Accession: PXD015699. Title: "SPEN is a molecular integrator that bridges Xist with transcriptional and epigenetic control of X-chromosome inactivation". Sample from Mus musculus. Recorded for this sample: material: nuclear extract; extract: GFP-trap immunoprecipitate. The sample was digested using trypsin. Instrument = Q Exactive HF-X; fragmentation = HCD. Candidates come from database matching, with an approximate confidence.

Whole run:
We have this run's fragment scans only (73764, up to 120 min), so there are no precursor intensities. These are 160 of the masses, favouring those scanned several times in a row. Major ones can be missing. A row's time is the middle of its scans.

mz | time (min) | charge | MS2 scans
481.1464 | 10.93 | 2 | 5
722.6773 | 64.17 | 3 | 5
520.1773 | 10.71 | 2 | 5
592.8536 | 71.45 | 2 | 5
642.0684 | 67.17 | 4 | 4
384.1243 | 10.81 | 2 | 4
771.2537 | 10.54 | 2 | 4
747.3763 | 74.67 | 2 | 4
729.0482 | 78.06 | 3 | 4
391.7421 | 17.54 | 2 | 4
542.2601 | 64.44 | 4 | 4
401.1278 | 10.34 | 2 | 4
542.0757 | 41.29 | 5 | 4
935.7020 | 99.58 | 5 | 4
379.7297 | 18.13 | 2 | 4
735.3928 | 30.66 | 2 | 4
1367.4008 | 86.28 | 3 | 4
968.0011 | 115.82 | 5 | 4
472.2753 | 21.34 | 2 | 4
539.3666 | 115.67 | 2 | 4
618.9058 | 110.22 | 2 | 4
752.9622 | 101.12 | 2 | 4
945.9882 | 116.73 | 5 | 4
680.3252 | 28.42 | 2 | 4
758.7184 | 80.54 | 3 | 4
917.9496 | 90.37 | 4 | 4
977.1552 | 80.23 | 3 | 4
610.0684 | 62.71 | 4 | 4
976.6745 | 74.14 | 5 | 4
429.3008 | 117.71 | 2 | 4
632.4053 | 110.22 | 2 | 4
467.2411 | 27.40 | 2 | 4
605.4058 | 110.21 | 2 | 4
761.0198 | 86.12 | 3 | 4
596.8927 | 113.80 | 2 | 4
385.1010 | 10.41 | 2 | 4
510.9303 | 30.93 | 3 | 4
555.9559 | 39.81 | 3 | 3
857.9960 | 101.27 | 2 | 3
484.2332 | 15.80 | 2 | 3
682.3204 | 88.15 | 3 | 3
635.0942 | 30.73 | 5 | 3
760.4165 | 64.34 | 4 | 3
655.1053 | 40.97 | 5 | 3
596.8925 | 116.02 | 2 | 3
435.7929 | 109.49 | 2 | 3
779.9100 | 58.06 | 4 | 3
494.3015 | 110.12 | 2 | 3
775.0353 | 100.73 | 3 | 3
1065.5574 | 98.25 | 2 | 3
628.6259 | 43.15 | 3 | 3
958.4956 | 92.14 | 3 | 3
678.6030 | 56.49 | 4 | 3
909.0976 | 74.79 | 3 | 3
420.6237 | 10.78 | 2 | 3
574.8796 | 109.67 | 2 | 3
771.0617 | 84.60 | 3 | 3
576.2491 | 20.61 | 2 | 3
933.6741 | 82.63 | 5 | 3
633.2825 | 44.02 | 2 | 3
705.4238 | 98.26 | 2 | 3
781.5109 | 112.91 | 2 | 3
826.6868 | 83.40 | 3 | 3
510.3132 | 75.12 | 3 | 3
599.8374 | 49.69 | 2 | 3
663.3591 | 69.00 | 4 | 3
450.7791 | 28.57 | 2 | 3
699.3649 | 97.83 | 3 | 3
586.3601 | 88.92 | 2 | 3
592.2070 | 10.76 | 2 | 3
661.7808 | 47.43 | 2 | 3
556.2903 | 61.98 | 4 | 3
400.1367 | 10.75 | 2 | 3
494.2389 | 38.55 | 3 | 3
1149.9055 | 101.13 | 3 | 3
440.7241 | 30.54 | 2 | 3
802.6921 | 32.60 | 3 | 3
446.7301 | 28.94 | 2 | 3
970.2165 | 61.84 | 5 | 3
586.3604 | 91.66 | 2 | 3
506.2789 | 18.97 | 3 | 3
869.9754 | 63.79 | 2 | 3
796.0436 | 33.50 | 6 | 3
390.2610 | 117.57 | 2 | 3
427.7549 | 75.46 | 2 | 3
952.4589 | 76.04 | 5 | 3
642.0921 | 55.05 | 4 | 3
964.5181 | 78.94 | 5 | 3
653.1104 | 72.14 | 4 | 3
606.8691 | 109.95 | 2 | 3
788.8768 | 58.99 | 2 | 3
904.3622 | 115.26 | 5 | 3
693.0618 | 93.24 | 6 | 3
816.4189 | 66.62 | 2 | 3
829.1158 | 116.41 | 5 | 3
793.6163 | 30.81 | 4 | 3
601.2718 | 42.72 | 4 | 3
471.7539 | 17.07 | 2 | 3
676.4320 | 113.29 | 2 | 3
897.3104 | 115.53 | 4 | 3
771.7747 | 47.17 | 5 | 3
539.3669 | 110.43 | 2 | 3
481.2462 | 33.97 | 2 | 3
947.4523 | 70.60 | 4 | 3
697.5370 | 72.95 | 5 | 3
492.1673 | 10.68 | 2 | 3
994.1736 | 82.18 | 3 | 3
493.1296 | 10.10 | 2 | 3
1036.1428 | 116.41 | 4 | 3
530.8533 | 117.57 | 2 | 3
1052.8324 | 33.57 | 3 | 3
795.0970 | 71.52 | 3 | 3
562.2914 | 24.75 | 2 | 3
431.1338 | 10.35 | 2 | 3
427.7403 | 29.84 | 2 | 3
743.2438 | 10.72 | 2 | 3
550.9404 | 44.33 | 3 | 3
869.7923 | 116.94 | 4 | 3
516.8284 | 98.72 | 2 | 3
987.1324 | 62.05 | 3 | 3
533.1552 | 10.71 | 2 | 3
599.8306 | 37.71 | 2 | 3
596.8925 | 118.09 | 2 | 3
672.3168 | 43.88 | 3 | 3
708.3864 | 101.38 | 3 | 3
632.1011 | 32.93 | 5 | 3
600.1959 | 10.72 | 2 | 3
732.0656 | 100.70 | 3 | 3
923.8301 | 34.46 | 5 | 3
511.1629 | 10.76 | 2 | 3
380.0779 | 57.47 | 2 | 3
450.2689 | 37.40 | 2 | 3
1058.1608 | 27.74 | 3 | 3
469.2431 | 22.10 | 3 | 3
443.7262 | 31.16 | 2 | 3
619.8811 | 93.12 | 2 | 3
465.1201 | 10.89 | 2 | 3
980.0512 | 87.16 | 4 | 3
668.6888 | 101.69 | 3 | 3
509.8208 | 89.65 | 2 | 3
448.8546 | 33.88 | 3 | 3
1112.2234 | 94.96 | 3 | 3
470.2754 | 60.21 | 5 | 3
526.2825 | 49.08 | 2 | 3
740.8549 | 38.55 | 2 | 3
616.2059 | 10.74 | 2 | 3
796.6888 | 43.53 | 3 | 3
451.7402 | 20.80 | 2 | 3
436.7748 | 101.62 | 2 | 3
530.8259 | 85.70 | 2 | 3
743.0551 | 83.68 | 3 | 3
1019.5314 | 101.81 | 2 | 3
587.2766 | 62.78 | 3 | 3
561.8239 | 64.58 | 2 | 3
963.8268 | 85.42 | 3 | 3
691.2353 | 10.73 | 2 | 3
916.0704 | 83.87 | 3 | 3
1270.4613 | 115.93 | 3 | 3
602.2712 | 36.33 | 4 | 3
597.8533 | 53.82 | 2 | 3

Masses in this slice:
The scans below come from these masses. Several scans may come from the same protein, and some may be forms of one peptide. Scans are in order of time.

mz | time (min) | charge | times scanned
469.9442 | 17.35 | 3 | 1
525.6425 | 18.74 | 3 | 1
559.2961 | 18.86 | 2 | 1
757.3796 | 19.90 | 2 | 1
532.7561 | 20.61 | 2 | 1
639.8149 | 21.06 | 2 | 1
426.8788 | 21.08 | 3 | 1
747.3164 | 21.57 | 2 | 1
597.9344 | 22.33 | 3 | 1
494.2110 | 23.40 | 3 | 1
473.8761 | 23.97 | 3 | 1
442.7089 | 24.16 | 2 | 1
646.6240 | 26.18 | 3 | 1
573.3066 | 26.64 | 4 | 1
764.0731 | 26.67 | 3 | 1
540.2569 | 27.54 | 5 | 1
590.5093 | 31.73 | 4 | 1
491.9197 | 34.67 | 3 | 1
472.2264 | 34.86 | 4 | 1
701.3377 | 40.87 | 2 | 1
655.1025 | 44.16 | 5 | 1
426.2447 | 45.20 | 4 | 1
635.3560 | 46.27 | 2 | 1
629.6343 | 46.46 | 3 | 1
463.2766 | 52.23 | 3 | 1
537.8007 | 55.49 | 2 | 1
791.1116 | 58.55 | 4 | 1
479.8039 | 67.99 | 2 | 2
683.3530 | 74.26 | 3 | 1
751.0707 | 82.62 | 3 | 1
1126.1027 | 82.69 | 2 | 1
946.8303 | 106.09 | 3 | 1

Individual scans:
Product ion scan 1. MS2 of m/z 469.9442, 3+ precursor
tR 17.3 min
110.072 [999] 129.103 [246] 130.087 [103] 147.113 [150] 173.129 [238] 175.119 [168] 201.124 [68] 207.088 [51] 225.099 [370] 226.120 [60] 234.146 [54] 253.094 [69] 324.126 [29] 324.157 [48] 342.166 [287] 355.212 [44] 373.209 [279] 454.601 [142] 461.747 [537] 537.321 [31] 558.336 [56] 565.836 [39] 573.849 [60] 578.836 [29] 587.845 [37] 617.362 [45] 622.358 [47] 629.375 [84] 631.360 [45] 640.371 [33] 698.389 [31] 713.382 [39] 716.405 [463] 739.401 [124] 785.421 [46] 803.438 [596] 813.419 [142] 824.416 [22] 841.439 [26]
Top candidate: RGRPPKPLGGGTSK, 90%
Fragment ions: 129.103 is y1-H2O, 130.087 is y1-NH3, 147.113 is y1, 234.146 is y2, 537.321 is b11++, 578.836 is b12-H2O++, 587.845 is b12++, 617.362 is y13-H2O++, 622.358 is b13-H2O++, 631.360 is b13++, 698.389 is y8-H2O
Probable co-eluting peptide: HSSAALAQR [z=2] - 175.119 is y1, 225.099 is b2, 558.336 is y5, 629.375 is y6, 716.405 is y7, 803.438 is y8

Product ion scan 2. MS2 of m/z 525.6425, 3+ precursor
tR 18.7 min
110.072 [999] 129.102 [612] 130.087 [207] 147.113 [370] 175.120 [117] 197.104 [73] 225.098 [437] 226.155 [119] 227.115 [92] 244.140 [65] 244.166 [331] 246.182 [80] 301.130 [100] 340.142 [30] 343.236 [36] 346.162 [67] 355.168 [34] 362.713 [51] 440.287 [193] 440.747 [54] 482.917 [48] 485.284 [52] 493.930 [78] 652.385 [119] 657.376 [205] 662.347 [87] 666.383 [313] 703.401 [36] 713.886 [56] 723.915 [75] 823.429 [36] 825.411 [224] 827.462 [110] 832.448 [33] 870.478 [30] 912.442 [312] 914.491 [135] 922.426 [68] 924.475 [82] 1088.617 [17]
Top candidate: SRPQVRPKPTPSPK, 90%
Fragment ions: 129.102 is y1-H2O, 130.087 is y1-NH3, 147.113 is y1, 226.155 is y2-H2O, 227.115 is b2-NH3, 244.140 is b2, 244.166 is y2, 362.713 is b6++, 657.376 is b12-H2O++, 666.383 is b12++
Probable co-eluting peptide: HSGTGATPPVK [z=2] - 225.098 is b2, 246.182 is y2, 343.236 is y3, 440.287 is y4, 827.462 is y9, 914.491 is y10

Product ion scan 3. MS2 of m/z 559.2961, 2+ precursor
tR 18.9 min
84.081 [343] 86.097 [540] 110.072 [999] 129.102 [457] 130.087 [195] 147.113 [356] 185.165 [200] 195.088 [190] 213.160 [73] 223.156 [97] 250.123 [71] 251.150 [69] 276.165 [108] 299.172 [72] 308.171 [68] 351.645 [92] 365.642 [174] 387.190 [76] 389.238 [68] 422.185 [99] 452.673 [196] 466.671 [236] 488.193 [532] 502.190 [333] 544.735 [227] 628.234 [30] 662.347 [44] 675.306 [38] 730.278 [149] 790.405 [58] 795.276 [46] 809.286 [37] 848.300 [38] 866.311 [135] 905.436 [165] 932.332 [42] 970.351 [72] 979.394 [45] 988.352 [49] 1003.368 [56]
Top candidate: VLDQEKETR, 98%
Fragment ions: 84.081 is immonium K-NH3, 86.097 is immonium L/I, 185.165 is a2, 213.160 is b2, 276.165 is y2, 387.190 is y6-NH3++, 662.347 is y5, 790.405 is y6, 905.436 is y7

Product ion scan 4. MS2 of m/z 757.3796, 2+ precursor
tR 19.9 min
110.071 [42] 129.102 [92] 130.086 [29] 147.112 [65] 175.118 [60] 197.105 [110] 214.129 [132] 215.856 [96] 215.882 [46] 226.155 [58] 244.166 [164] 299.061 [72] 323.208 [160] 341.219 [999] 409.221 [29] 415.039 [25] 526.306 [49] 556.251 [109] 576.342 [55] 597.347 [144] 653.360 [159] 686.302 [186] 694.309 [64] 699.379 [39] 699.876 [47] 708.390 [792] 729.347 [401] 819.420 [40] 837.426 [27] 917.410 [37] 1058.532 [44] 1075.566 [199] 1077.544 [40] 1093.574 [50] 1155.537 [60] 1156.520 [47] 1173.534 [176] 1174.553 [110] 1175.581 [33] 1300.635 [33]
Top candidate: GRPSKAPS[Phospho]PSQPPK, 90%
Fragment ions: 129.102 is y1-H2O, 130.086 is y1-NH3, 147.112 is y1, 197.105 is b2-NH3, 214.129 is b2, 226.155 is y2-H2O, 244.166 is y2, 323.208 is y3-H2O, 341.219 is y3, 526.306 is b5, 597.347 is b6, 653.360 is y6, 708.390 is precursor-H3PO4++, 819.420 is y8-H3PO4, 917.410 is y8, 1075.566 is b11-H3PO4, 1155.537 is b11-H2O, 1156.520 is b11-NH3, 1173.534 is b11, 1300.635 is y12

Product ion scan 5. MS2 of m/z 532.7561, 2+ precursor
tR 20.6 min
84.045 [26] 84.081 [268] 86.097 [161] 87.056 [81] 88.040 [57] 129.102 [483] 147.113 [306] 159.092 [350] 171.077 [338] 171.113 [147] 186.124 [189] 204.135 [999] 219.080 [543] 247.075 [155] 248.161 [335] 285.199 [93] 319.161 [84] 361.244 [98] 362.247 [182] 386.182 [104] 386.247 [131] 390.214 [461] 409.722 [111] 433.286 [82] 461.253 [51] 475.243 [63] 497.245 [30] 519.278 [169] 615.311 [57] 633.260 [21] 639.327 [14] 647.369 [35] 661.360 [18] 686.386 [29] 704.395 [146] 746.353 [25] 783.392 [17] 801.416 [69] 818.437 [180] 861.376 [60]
Top candidate: DMNGKSLDGK, 99%
Fragment ions: 84.081 is immonium K-NH3, 86.097 is immonium L/I, 87.056 is immonium N, 88.040 is a1, 129.102 is y1-H2O, 147.113 is y1, 186.124 is y2-H2O, 204.135 is y2, 219.080 is a2, 247.075 is b2, 319.161 is y3, 409.722 is y8++, 475.243 is y9++, 519.278 is y5, 647.369 is y6, 686.386 is y7-H2O, 704.395 is y7, 746.353 is b7, 801.416 is y8-NH3, 818.437 is y8, 861.376 is b8

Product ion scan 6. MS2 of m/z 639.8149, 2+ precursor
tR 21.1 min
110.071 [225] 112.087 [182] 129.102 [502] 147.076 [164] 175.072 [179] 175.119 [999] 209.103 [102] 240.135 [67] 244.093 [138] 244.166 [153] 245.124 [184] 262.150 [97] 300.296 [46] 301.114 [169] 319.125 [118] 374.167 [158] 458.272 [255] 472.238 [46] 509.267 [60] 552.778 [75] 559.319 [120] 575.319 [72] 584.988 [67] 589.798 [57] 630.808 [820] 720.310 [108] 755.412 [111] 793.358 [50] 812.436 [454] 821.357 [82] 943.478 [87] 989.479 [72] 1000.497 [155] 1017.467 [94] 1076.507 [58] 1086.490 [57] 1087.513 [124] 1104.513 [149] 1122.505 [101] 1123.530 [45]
Top candidate: SSSGMGGRTPVSR, 99%
Fragment ions: 112.087 is immonium R-NH3, 147.076 is a2, 175.072 is b2, 175.119 is y1, 244.093 is b3-H2O, 245.124 is y2-NH3, 262.150 is y2, 301.114 is b4-H2O, 319.125 is b4, 458.272 is y4, 472.238 is y9-NH3++, 509.267 is y10++, 552.778 is y11++, 559.319 is y5, 630.808 is precursor-H2O++, 720.310 is b8, 755.412 is y7-NH3, 793.358 is a9, 812.436 is y8-NH3, 821.357 is b9, 943.478 is y9-NH3, 1000.497 is y10-NH3, 1086.490 is b12-H2O, 1104.513 is b12

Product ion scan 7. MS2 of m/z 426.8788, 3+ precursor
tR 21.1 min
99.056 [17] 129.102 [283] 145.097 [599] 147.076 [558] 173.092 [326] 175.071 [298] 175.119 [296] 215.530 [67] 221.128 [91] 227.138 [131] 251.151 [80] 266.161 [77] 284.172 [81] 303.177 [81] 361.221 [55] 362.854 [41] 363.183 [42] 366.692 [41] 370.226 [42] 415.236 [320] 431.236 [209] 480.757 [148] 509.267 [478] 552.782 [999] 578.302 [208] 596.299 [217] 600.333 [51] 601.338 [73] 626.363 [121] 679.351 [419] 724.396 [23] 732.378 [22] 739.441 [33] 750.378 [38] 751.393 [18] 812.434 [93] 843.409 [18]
Same neutral mass as scan 6, at another charge and at about the same time. Shared peaks include scan 6's b2, y1, y10++ and y11++.
Top candidate: SSSGMGGRTPVSR, 99%
Fragment ions: 147.076 is a2, 175.071 is b2, 175.119 is y1, 221.128 is y4-NH3++, 361.221 is y3, 415.236 is y8++, 480.757 is y9++, 509.267 is y10++, 552.782 is y11++, 596.299 is y12++, 812.434 is y8-NH3

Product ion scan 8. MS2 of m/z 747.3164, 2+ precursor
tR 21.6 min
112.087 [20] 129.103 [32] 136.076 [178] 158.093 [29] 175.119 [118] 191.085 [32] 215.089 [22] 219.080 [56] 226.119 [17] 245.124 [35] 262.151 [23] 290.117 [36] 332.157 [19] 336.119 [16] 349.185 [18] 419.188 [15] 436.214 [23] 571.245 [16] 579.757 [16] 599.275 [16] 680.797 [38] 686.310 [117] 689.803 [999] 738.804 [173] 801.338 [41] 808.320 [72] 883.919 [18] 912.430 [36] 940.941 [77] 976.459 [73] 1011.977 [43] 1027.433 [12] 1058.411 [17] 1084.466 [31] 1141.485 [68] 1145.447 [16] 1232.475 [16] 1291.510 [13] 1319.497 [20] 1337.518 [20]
Top candidate: DGYGGSRDSYSSSR, 99%
Fragment ions: 112.087 is immonium R-NH3, 136.076 is immonium Y, 158.093 is y1-NH3, 175.119 is y1, 245.124 is y2-NH3, 262.151 is y2, 332.157 is y3-NH3, 336.119 is b3, 349.185 is y3, 419.188 is y4-NH3, 436.214 is y4, 571.245 is y11-NH3++, 579.757 is y11++, 599.275 is y5, 680.797 is y13-H2O++, 686.310 is y6, 689.803 is y13++, 738.804 is precursor-NH3++, 801.338 is y7, 808.320 is b8, 1027.433 is y9-NH3, 1058.411 is b10, 1084.466 is y10-NH3, 1141.485 is y11-NH3, 1145.447 is b11, 1232.475 is b12, 1291.510 is a13, 1319.497 is b13

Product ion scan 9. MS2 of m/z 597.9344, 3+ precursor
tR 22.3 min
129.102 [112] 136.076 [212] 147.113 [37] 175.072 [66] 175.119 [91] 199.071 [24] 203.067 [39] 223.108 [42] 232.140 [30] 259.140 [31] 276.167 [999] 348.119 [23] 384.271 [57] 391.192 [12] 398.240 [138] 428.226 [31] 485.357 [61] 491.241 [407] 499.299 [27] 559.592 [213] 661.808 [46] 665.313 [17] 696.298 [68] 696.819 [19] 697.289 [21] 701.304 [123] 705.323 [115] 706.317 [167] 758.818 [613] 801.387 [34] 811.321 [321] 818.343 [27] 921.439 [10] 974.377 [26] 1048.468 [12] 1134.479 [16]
Top candidate: DSYSSRDYPSSRDTR, 99%
Fragment ions: 136.076 is immonium Y, 175.072 is a2, 175.119 is y1, 203.067 is b2, 259.140 is y2-NH3, 276.167 is y2, 348.119 is b3-H2O, 391.192 is y3, 428.226 is int. PSSR, 491.241 is y8++, 559.592 is y14+++, 661.808 is y11-NH3++, 696.298 is b6, 701.304 is b12++, 705.323 is y12-NH3++, 758.818 is b13++, 801.387 is y7-NH3, 811.321 is b7, 974.377 is b8

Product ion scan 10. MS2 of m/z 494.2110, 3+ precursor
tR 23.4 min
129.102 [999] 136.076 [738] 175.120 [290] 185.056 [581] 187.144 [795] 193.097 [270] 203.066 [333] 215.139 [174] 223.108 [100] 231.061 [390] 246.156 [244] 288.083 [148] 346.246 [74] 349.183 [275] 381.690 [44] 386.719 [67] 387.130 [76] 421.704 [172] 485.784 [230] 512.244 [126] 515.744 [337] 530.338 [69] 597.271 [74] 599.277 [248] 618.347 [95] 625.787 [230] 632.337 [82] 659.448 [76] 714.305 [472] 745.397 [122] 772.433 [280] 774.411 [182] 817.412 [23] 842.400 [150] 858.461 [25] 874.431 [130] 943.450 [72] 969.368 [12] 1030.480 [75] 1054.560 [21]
Top candidate: DDGYSTKDSYSSR, 99%
Fragment ions: 136.076 is immonium Y, 175.120 is y1, 203.066 is a2, 231.061 is b2, 288.083 is b3, 349.183 is y3, 421.704 is y7++, 512.244 is y4, 515.744 is y9++, 597.271 is y10++, 599.277 is y5, 625.787 is y11++, 714.305 is y6, 842.400 is y7, 943.450 is y8, 1030.480 is y9

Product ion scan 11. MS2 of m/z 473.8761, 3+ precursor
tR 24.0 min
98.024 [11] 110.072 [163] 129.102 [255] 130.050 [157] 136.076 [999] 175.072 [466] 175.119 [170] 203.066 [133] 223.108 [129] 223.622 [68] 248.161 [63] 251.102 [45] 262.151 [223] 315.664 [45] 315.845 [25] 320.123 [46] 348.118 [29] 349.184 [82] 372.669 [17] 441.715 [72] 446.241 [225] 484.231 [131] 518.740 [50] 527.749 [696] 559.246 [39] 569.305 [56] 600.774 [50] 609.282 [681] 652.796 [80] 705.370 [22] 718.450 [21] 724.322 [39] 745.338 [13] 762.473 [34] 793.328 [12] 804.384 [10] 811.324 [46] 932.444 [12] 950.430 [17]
Compared with scan 9, the neutral mass is about 372.17 Da lighter. Recurring here: that scan's b2, b7 and y1.
Top candidate: DSYSSRDYPSSR, 99%
Fragment ions: 136.076 is immonium Y, 175.072 is a2, 175.119 is y1, 203.066 is b2, 223.108 is int. SY-CO, 223.622 is y4++, 251.102 is int. SY, 262.151 is y2, 348.118 is b3-H2O, 349.184 is y3, 446.241 is y4, 484.231 is y8++, 518.740 is y9-H2O++, 527.749 is y9++, 600.774 is y10-NH3++, 609.282 is y10++, 652.796 is y11++, 724.322 is y6, 811.324 is b7, 950.430 is y8-NH3

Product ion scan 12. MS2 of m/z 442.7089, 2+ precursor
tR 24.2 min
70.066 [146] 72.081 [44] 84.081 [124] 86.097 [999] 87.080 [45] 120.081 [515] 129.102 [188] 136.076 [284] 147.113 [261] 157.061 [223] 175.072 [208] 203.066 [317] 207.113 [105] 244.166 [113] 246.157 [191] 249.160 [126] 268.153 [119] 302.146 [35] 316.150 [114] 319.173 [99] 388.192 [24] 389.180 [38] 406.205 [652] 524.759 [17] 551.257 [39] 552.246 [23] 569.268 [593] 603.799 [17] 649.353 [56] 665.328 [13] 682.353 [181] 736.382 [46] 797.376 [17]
Top candidate: SDLYSSGR, 99%
Fragment ions: 86.097 is immonium L/I, 136.076 is immonium Y, 175.072 is a2, 203.066 is b2, 302.146 is y3-NH3, 316.150 is b3, 319.173 is y3, 388.192 is y4-H2O, 389.180 is y4-NH3, 406.205 is y4, 551.257 is y5-H2O, 552.246 is y5-NH3, 569.268 is y5, 665.328 is y6-NH3, 682.353 is y6, 797.376 is y7

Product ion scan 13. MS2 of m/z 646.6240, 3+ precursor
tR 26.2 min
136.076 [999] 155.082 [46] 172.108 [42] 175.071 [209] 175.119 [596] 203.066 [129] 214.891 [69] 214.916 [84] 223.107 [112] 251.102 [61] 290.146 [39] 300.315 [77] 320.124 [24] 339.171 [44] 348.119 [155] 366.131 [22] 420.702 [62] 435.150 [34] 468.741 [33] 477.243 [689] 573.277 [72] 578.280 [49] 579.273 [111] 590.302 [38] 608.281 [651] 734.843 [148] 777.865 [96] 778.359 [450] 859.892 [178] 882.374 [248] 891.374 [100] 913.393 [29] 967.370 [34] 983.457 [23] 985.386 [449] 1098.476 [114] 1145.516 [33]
Top candidate: DSYSSSRSDLYSSGRDR, 99%
Fragment ions: 136.076 is immonium Y, 175.071 is a2, 175.119 is y1, 203.066 is b2, 223.107 is int. SY-CO, 251.102 is int. SY, 290.146 is y2, 339.171 is y6++, 348.119 is b3-H2O, 366.131 is b3, 420.702 is y7++, 435.150 is b4-H2O, 477.243 is y8++, 573.277 is y5-NH3, 578.280 is y10++, 579.273 is y15+++, 590.302 is y5, 608.281 is y16+++, 734.843 is y13-NH3++, 777.865 is y14-H2O++, 778.359 is y14-NH3++, 859.892 is y15-NH3++, 882.374 is b16++, 967.370 is b9-H2O, 985.386 is b9, 1098.476 is b10

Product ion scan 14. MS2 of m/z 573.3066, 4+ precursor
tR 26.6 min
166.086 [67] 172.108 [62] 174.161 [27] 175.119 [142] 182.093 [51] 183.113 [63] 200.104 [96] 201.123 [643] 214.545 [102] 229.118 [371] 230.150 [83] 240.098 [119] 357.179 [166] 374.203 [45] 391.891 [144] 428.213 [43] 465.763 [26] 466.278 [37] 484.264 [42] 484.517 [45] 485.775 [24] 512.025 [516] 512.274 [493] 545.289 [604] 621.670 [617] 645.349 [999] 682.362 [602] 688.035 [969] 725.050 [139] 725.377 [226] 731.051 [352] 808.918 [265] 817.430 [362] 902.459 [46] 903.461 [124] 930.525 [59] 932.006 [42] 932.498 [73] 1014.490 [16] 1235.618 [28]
Top candidate: VEQATKPSFESGRRGPPPPPR, 90%
Fragment ions: 172.108 is int. QA-CO, 175.119 is y1, 200.104 is int. QA, 201.123 is a2, 229.118 is b2, 230.150 is int. TK, 357.179 is b3, 391.891 is y11+++, 428.213 is b4, 466.278 is y4, 484.264 is y18++++, 484.517 is y18++++ M+1, 545.289 is y15+++, 621.670 is y17+++, 645.349 is y18+++, 688.035 is y19+++, 731.051 is y20+++, 808.918 is y15-NH3++, 817.430 is y15++, 932.006 is y17++

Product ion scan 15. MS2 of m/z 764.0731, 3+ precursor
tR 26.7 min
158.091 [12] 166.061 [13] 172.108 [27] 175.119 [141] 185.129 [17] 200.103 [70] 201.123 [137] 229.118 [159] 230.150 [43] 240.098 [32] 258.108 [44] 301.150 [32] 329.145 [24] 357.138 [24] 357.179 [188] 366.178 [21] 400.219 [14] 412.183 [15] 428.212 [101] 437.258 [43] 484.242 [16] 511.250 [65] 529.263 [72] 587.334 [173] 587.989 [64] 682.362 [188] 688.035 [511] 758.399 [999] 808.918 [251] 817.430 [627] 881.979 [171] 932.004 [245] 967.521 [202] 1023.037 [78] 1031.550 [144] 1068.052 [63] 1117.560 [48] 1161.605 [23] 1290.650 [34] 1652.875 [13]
Same neutral mass as scan 14, at another charge and at about the same time. Recurring here: that scan's b2, b3, b4, y1, y15++, y17++ and y19+++.
Top candidate: VEQATKPSFESGRRGPPPPPR, 90%
Fragment ions: 158.091 is y1-NH3, 172.108 is int. QA-CO, 175.119 is y1, 200.103 is int. QA, 201.123 is a2, 229.118 is b2, 230.150 is int. TK, 240.098 is int. EQ-H2O, 258.108 is int. EQ, 301.150 is int. QAT, 329.145 is int. EQA, 357.179 is b3, 400.219 is a4, 428.212 is b4, 437.258 is y8++, 511.250 is b5-H2O, 529.263 is b5, 587.334 is y11++, 688.035 is y19+++, 758.399 is precursor-NH3+++, 808.918 is y15-NH3++, 817.430 is y15++, 932.004 is y17++, 967.521 is y18++, 1023.037 is y19-NH3++, 1031.550 is y19++, 1117.560 is b10

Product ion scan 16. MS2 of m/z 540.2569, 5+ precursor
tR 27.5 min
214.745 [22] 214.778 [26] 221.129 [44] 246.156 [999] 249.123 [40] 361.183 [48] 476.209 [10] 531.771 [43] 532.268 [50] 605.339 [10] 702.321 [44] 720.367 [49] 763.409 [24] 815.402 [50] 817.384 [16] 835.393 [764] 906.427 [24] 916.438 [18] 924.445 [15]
Top candidate: unidentified

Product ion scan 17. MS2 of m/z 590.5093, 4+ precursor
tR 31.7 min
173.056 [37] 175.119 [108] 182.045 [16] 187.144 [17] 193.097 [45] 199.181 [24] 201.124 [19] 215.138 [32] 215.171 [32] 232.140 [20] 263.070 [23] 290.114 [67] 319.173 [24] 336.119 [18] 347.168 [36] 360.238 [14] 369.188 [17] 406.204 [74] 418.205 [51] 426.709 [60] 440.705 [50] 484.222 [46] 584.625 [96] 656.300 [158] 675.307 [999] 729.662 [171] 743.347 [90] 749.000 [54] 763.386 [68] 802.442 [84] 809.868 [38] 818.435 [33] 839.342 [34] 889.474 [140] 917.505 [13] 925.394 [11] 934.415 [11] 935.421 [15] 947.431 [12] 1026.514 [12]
Top candidate: DGYGGSRDSYSSSRSDLYSSGR, 90%
Fragment ions: 173.056 is b2, 175.119 is y1, 232.140 is y2, 319.173 is y3, 336.119 is b3, 406.204 is y4, 418.205 is int. SSSR, 656.300 is y18+++, 675.307 is y19+++, 729.662 is y20+++, 839.342 is b16++
Probable co-eluting peptide: RPDSTWHSAEVIQSR [z=3] - 369.188 is b3, 743.347 is b6, 802.442 is y7, 889.474 is y8

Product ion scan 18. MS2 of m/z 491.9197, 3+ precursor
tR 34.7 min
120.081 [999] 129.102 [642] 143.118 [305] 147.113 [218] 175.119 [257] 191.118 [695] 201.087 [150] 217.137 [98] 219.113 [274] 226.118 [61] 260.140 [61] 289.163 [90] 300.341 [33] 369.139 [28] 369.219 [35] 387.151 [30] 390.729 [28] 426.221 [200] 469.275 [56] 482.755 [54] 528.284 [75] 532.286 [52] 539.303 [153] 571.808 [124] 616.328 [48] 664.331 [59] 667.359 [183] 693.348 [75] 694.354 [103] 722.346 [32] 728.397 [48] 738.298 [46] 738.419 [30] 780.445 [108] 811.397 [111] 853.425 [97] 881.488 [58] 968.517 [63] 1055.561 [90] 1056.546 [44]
Top candidate: AFAESSTLQIHNR, 99%
Fragment ions: 120.081 is immonium F, 175.119 is y1, 191.118 is a2, 201.087 is int. AE, 219.113 is b2, 289.163 is y2, 390.729 is y6++, 426.221 is y3, 528.284 is y9++, 539.303 is y4, 667.359 is y5, 693.348 is y12-NH3++, 780.445 is y6, 881.488 is y7, 968.517 is y8, 1055.561 is y9

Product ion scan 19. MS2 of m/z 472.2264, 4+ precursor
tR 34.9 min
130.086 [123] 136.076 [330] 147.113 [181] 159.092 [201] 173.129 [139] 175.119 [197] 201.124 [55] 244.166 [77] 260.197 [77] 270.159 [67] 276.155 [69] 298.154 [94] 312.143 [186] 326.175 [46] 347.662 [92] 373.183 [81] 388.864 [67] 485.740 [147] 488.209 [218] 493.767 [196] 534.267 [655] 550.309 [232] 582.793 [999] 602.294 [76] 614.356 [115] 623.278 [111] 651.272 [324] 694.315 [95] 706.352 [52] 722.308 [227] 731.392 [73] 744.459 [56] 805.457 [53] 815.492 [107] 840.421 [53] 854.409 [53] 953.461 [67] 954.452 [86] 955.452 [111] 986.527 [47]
Top candidate: DTRDYAPPPRDYTYR, 99%
Fragment ions: 136.076 is immonium Y, 175.119 is y1, 373.183 is b3, 388.864 is y9+++, 485.740 is y7++, 488.209 is b4, 534.267 is y8++, 582.793 is y9++, 602.294 is y4, 623.278 is a5, 651.272 is b5, 694.315 is a6, 722.308 is b6

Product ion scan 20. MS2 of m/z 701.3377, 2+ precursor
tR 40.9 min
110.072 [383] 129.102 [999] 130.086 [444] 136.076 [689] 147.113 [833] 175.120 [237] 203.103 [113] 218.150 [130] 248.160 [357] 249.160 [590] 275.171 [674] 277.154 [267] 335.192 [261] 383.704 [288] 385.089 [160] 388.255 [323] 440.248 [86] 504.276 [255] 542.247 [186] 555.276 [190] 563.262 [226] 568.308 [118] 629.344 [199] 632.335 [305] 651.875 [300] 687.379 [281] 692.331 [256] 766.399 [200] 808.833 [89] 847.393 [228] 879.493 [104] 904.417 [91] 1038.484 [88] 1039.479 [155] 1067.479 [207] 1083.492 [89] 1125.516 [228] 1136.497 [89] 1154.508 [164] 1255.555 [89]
Top candidate: YLSPRDDGYSTK, 99%
Fragment ions: 129.102 is y1-H2O, 130.086 is y1-NH3, 136.076 is immonium Y, 147.113 is y1, 248.160 is y2, 249.160 is a2, 277.154 is b2, 335.192 is y3, 555.276 is y5, 563.262 is y10++, 692.331 is precursor-H2O++, 847.393 is b7, 904.417 is b8, 1038.484 is y9, 1039.479 is a9, 1067.479 is b9, 1125.516 is y10, 1136.497 is b10-H2O, 1154.508 is b10, 1255.555 is b11

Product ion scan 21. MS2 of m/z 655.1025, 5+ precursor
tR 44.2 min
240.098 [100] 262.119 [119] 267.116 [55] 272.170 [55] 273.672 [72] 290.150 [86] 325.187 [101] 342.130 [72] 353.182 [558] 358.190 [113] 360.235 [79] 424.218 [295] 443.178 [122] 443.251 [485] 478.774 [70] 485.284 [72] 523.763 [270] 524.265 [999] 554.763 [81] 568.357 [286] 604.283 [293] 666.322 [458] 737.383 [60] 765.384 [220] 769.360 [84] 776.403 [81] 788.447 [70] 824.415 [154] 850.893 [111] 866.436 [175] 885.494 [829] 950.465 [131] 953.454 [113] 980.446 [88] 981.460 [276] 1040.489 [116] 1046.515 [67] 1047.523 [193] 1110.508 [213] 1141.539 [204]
Top candidate: unassigned

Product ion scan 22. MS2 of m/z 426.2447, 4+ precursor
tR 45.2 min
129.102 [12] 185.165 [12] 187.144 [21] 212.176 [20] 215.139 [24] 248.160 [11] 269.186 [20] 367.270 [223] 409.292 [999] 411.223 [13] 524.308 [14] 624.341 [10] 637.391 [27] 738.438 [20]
Top candidate: IVEILLMKDRETNK, 60%
Fragment ions: 129.102 is y1-H2O, 185.165 is a2, 624.341 is y10++

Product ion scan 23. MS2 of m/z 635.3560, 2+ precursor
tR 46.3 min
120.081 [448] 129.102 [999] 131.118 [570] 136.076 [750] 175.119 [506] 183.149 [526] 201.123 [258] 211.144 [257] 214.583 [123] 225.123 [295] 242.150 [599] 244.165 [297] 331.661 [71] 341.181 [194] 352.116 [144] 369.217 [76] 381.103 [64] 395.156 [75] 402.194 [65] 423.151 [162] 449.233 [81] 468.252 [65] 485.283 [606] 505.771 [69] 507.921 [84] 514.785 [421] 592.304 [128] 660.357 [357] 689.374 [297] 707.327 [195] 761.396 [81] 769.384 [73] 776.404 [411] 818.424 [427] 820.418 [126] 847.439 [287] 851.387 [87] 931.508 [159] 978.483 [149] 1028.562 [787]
Top candidate: LQPLGTPSSLEK, 90%
Fragment ions: 129.102 is y1-H2O, 225.123 is b2-NH3, 242.150 is b2, 514.785 is y10++, 660.357 is y6, 818.424 is y8, 931.508 is y9, 1028.562 is y10

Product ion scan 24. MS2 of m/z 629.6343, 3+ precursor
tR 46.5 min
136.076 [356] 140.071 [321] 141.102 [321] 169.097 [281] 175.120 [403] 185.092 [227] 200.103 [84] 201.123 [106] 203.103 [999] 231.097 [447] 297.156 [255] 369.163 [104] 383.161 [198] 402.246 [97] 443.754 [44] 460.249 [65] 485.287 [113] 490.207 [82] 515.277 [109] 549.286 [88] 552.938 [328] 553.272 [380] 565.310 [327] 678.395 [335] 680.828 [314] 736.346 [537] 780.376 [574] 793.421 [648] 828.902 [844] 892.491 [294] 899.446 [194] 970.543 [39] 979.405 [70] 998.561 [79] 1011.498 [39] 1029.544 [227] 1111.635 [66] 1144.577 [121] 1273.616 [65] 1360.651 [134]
Top candidate: TEPAQSEDHVDIYNLR, 99%
Fragment ions: 136.076 is immonium Y, 141.102 is int. PA-CO, 169.097 is int. PA, 175.120 is y1, 200.103 is int. AQ, 203.103 is a2, 231.097 is b2, 297.156 is int. PAQ, 402.246 is y3, 515.277 is y8++, 552.938 is y14+++, 553.272 is y14+++ M+1, 565.310 is y4, 678.395 is y5, 680.828 is y11++, 736.346 is y12-NH3++, 780.376 is y13++, 793.421 is y6, 828.902 is y14++, 892.491 is y7, 1029.544 is y8, 1144.577 is y9, 1273.616 is y10, 1360.651 is y11

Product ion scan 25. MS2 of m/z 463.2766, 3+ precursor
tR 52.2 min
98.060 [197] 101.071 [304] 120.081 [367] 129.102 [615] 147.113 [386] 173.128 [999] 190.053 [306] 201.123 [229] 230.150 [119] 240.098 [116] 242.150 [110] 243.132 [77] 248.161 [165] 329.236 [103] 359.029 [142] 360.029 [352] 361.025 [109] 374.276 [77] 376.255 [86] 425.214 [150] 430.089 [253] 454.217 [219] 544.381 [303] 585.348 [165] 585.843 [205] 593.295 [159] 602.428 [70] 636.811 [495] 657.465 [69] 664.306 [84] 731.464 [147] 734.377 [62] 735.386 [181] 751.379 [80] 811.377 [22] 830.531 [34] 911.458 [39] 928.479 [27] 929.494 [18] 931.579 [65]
Top candidate: SLQQTVELLTKK, 95%
Fragment ions: 101.071 is immonium Q, 129.102 is y1-H2O, 147.113 is y1, 173.128 is a2, 201.123 is b2, 376.255 is y3, 585.348 is y10-H2O++, 585.843 is y10-NH3++, 602.428 is y5, 731.464 is y6, 830.531 is y7, 931.579 is y8

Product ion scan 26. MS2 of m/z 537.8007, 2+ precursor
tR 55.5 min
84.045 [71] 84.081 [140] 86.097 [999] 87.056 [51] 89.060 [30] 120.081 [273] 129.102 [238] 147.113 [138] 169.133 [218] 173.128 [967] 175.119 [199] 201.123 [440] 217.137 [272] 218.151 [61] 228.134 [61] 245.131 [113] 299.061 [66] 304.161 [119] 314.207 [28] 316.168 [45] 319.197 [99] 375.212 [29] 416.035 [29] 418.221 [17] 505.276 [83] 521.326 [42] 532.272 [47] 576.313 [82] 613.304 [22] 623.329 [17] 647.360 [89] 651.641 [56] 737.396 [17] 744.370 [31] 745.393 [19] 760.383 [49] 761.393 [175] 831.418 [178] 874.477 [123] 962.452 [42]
Top candidate: SLLNAAWTAK, 99%
Fragment ions: 84.081 is immonium K-NH3, 86.097 is immonium L/I, 87.056 is immonium N, 129.102 is y1-H2O, 147.113 is y1, 173.128 is a2, 201.123 is b2, 218.151 is y2, 228.134 is int. LN, 314.207 is b3, 319.197 is y3, 505.276 is y4, 576.313 is y5, 744.370 is y7-NH3, 761.393 is y7, 874.477 is y8

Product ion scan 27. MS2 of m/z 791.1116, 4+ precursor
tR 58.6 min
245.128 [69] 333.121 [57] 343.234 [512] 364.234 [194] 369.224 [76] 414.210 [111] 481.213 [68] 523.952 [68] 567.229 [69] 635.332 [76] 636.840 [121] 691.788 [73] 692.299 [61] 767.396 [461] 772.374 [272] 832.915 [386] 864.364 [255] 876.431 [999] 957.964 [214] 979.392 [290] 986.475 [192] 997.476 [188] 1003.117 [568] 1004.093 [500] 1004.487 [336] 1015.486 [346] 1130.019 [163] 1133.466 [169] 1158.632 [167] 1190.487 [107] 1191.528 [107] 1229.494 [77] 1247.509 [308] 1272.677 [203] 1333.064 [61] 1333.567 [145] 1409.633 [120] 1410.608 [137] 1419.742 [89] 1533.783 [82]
Top candidate: GPPSRGGYMDDGGYSMNFNMSSSRGPLPVK, 90%
Fragment ions: 333.121 is int. SMN, 343.234 is y3, 636.840 is y12++, 767.396 is y14++, 772.374 is b8, 832.915 is y15++, 876.431 is y16++, 957.964 is y17++, 986.475 is y18++, 1003.117 is y28+++, 1130.019 is y21++, 1133.466 is b11, 1158.632 is y11, 1190.487 is b12, 1229.494 is b13-H2O, 1247.509 is b13, 1272.677 is y12, 1419.742 is y13, 1533.783 is y14

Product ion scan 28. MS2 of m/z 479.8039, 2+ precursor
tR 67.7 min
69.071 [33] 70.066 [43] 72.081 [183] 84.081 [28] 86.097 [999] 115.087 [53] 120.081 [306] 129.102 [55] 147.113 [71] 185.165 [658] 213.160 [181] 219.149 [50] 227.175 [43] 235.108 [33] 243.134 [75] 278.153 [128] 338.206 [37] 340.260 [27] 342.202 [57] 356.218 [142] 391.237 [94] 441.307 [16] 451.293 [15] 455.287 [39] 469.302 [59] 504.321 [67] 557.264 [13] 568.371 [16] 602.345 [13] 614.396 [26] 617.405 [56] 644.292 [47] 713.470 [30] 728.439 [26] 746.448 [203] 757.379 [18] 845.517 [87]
Top candidate: IVEILLMK, 99%
Fragment ions: 72.081 is immonium V, 84.081 is immonium K-NH3, 86.097 is immonium L/I, 129.102 is y1-H2O, 147.113 is y1, 185.165 is a2, 213.160 is b2, 227.175 is int. IL, 243.134 is int. EI, 278.153 is y2, 338.206 is int. EIL-H2O, 340.260 is int. ILL, 342.202 is b3, 356.218 is int. EIL, 391.237 is y3, 455.287 is b4, 469.302 is int. EILL, 504.321 is y4, 568.371 is b5, 617.405 is y5, 728.439 is y6-H2O, 746.448 is y6, 845.517 is y7

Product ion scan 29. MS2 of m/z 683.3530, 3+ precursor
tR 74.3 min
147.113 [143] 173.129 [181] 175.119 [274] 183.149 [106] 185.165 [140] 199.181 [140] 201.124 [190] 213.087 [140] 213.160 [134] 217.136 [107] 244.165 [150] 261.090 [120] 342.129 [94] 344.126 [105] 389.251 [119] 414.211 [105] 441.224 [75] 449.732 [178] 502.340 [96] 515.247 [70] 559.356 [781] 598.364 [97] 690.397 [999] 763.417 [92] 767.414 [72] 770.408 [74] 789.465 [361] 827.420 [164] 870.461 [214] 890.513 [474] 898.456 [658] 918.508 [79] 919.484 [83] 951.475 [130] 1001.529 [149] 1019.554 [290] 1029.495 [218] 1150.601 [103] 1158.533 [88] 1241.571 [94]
Top candidate: LMRAPNSGAMETVMGLITR, 99%
Fragment ions: 173.129 is int. TV-CO, 175.119 is y1, 201.124 is int. TV, 217.136 is a2, 261.090 is int. ME, 389.251 is y3, 414.211 is b8++, 449.732 is b9++, 502.340 is y4, 515.247 is b10++, 559.356 is y5, 690.397 is y6, 789.465 is y7, 827.420 is b8, 870.461 is a9, 890.513 is y8, 898.456 is b9, 1019.554 is y9, 1029.495 is b10, 1150.601 is y10, 1158.533 is b11, 1241.571 is b12-H2O

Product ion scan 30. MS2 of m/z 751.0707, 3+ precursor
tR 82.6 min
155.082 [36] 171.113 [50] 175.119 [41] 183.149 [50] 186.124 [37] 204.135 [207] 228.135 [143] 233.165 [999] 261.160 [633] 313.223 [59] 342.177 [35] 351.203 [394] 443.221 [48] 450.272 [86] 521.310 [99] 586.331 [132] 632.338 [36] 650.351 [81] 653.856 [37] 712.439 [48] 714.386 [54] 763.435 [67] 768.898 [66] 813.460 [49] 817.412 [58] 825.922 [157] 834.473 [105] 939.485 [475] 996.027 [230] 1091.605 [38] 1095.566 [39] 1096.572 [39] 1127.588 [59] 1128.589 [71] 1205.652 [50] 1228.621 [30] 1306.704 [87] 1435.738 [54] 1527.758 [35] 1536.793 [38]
Top candidate: LFIGGLNTETNEKALEAVFGK, 99%
Fragment ions: 171.113 is int. IG, 186.124 is y2-H2O, 204.135 is y2, 228.135 is int. LN, 233.165 is a2, 261.160 is b2, 313.223 is int. KAL, 342.177 is int. GGLN, 351.203 is y3, 450.272 is y4, 521.310 is y5, 632.338 is y6-H2O, 650.351 is y6, 653.856 is y12++, 763.435 is y7, 768.898 is y14++, 817.412 is y15-NH3++, 825.922 is y15++, 834.473 is y8, 939.485 is y18++, 996.027 is y19++, 1091.605 is y10, 1205.652 is y11, 1306.704 is y12, 1435.738 is y13, 1536.793 is y14

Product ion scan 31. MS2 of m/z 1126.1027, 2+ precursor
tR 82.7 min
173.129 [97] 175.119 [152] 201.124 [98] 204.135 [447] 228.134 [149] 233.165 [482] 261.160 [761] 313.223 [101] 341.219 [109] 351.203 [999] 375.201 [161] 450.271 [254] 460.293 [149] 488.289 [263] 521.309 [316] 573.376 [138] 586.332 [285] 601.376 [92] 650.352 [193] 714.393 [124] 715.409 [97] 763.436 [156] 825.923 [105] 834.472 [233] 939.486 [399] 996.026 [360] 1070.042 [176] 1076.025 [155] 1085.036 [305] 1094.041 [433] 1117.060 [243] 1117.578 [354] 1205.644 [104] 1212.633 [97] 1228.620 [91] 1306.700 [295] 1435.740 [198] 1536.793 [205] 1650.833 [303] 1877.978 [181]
The same neutral mass as scan 30, at another charge and at about the same time. Recurring here: scan 30's y8, y11, y12, y13, y14, y15++, y18++ and y19++.
Top candidate: LFIGGLNTETNEKALEAVFGK, 99%
Fragment ions: 204.135 is y2, 228.134 is int. LN, 233.165 is a2, 261.160 is b2, 313.223 is int. KAL, 341.219 is int. IGGL, 351.203 is y3, 375.201 is int. FIGG, 450.271 is y4, 460.293 is a5, 488.289 is b5, 521.309 is y5, 573.376 is a6, 601.376 is b6, 650.352 is y6, 715.409 is b7, 763.436 is y7, 825.923 is y15++, 834.472 is y8, 939.486 is y18++, 996.026 is y19++, 1205.644 is y11, 1306.700 is y12, 1435.740 is y13, 1536.793 is y14, 1650.833 is y15, 1877.978 is y18

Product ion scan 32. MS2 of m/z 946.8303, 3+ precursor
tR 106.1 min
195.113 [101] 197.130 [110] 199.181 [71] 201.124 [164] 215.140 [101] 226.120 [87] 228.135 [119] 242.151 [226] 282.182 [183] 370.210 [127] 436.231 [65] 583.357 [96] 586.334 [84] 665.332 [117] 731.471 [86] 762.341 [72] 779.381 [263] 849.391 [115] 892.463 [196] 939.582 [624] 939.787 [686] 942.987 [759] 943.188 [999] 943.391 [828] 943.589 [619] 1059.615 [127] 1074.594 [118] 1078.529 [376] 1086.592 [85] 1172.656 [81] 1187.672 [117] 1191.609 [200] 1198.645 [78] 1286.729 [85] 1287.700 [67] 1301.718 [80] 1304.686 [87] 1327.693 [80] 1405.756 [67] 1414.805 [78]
Top candidate: VTVLGYGLLTTDAETLLDALNTQNFR, 90%
Fragment ions: 201.124 is b2, 282.182 is b3-H2O, 436.231 is y3, 665.332 is y5, 779.381 is y6, 892.463 is y7, 1078.529 is y9, 1191.609 is y10, 1405.756 is y12

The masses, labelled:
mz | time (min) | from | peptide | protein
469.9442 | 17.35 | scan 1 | RGRPPKPLGGGTSK | Pds5b
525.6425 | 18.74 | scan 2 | SRPQVRPKPTPSPK | Sh3pxd2b
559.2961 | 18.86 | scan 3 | VLDQEKETR | Znf704
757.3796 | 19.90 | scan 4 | GRPSKAPS[Phospho]PSQPPK | Pds5b
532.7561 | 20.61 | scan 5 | DMNGKSLDGK | Rbmxl1 (or a close relative)
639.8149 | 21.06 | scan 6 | SSSGMGGRTPVSR | Rbmxl1
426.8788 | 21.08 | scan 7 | SSSGMGGRTPVSR | Rbmxl1
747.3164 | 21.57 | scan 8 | DGYGGSRDSYSSSR | Rbmxl1 (or a close relative)
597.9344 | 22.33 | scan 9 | DSYSSRDYPSSRDTR | Rbmxl1
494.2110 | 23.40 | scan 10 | DDGYSTKDSYSSR | Rbmxl1 (or a close relative)
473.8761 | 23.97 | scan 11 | DSYSSRDYPSSR | Rbmxl1
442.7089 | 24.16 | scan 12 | SDLYSSGR | Rbmxl1 (or a close relative)
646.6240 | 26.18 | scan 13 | DSYSSSRSDLYSSGRDR | Rbmxl1 (or a close relative)
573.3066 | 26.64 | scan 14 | VEQATKPSFESGRRGPPPPPR | Rbmxl1
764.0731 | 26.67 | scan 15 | VEQATKPSFESGRRGPPPPPR | Rbmxl1
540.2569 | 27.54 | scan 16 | not assigned | -
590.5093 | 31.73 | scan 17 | DGYGGSRDSYSSSRSDLYSSGR | Rbmxl1 (or a close relative)
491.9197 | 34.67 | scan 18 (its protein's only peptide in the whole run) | AFAESSTLQIHNR | Predicted gene 14391 (A2ART0) (rests on one peptide)
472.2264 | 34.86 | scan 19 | DTRDYAPPPRDYTYR | Rbmxl1 (or a close relative)
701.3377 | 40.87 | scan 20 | YLSPRDDGYSTK | Rbmxl1 (or a close relative)
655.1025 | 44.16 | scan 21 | not assigned | -
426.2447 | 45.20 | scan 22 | IVEILLMKDRETNK (uncertain) | Rbmxl1, if the peptide is right
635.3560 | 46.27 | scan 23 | LQPLGTPSSLEK | Prr14
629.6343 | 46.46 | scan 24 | TEPAQSEDHVDIYNLR | Sh3pxd2b
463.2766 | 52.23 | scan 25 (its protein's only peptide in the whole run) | SLQQTVELLTKK | Med20 (rests on one peptide)
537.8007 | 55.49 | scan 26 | SLLNAAWTAK | Zranb3
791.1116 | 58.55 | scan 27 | GPPSRGGYMDDGGYSMNFNMSSSRGPLPVK | Rbmxl1
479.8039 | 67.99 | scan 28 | IVEILLMK | Rbmxl1
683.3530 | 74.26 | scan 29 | LMRAPNSGAMETVMGLITR | Zranb3
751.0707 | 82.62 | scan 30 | LFIGGLNTETNEKALEAVFGK | Rbmxl1 (or a close relative)
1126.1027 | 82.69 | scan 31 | LFIGGLNTETNEKALEAVFGK | Rbmxl1 (or a close relative)
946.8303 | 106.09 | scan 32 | VTVLGYGLLTTDAETLLDALNTQNFR | Zranb3

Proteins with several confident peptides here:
- Scans 1 and 4: 2 peptides of Sister chromatid cohesion protein PDS5 homolog B (Pds5b, Q4VA53). These scans cover residues 1288-1301 and 1374-1387 of its 1446 residues.
- Scans 2 and 24: 2 peptides of SH3 and PX domain-containing protein 2B (Sh3pxd2b, A2AAY5). These scans cover residues 635-664 of its 908 residues.
- Scans 5, 6, 7, 8, 9, 10, 11, 12, 13, 14, 15, 17, 19, 20, 27, 28, 30 and 31: 15 peptides of RNA binding motif protein, X-linked-like-1 (Rbmxl1, Q91VM5). These scans cover residues 10-30, 34-41, 68-77, 81-101, 118-147, 170-182, 203-241 and 315-338 of its 388 residues. 9 of the peptides could also come from a close relative. Scan 22 may belong here too.
- Scans 26, 29 and 32: 3 peptides of DNA annealing helicase and endonuclease ZRANB3 (Zranb3, Q6NZP1). These scans cover residues 127-152, 295-313 and 979-988 of its 1069 residues.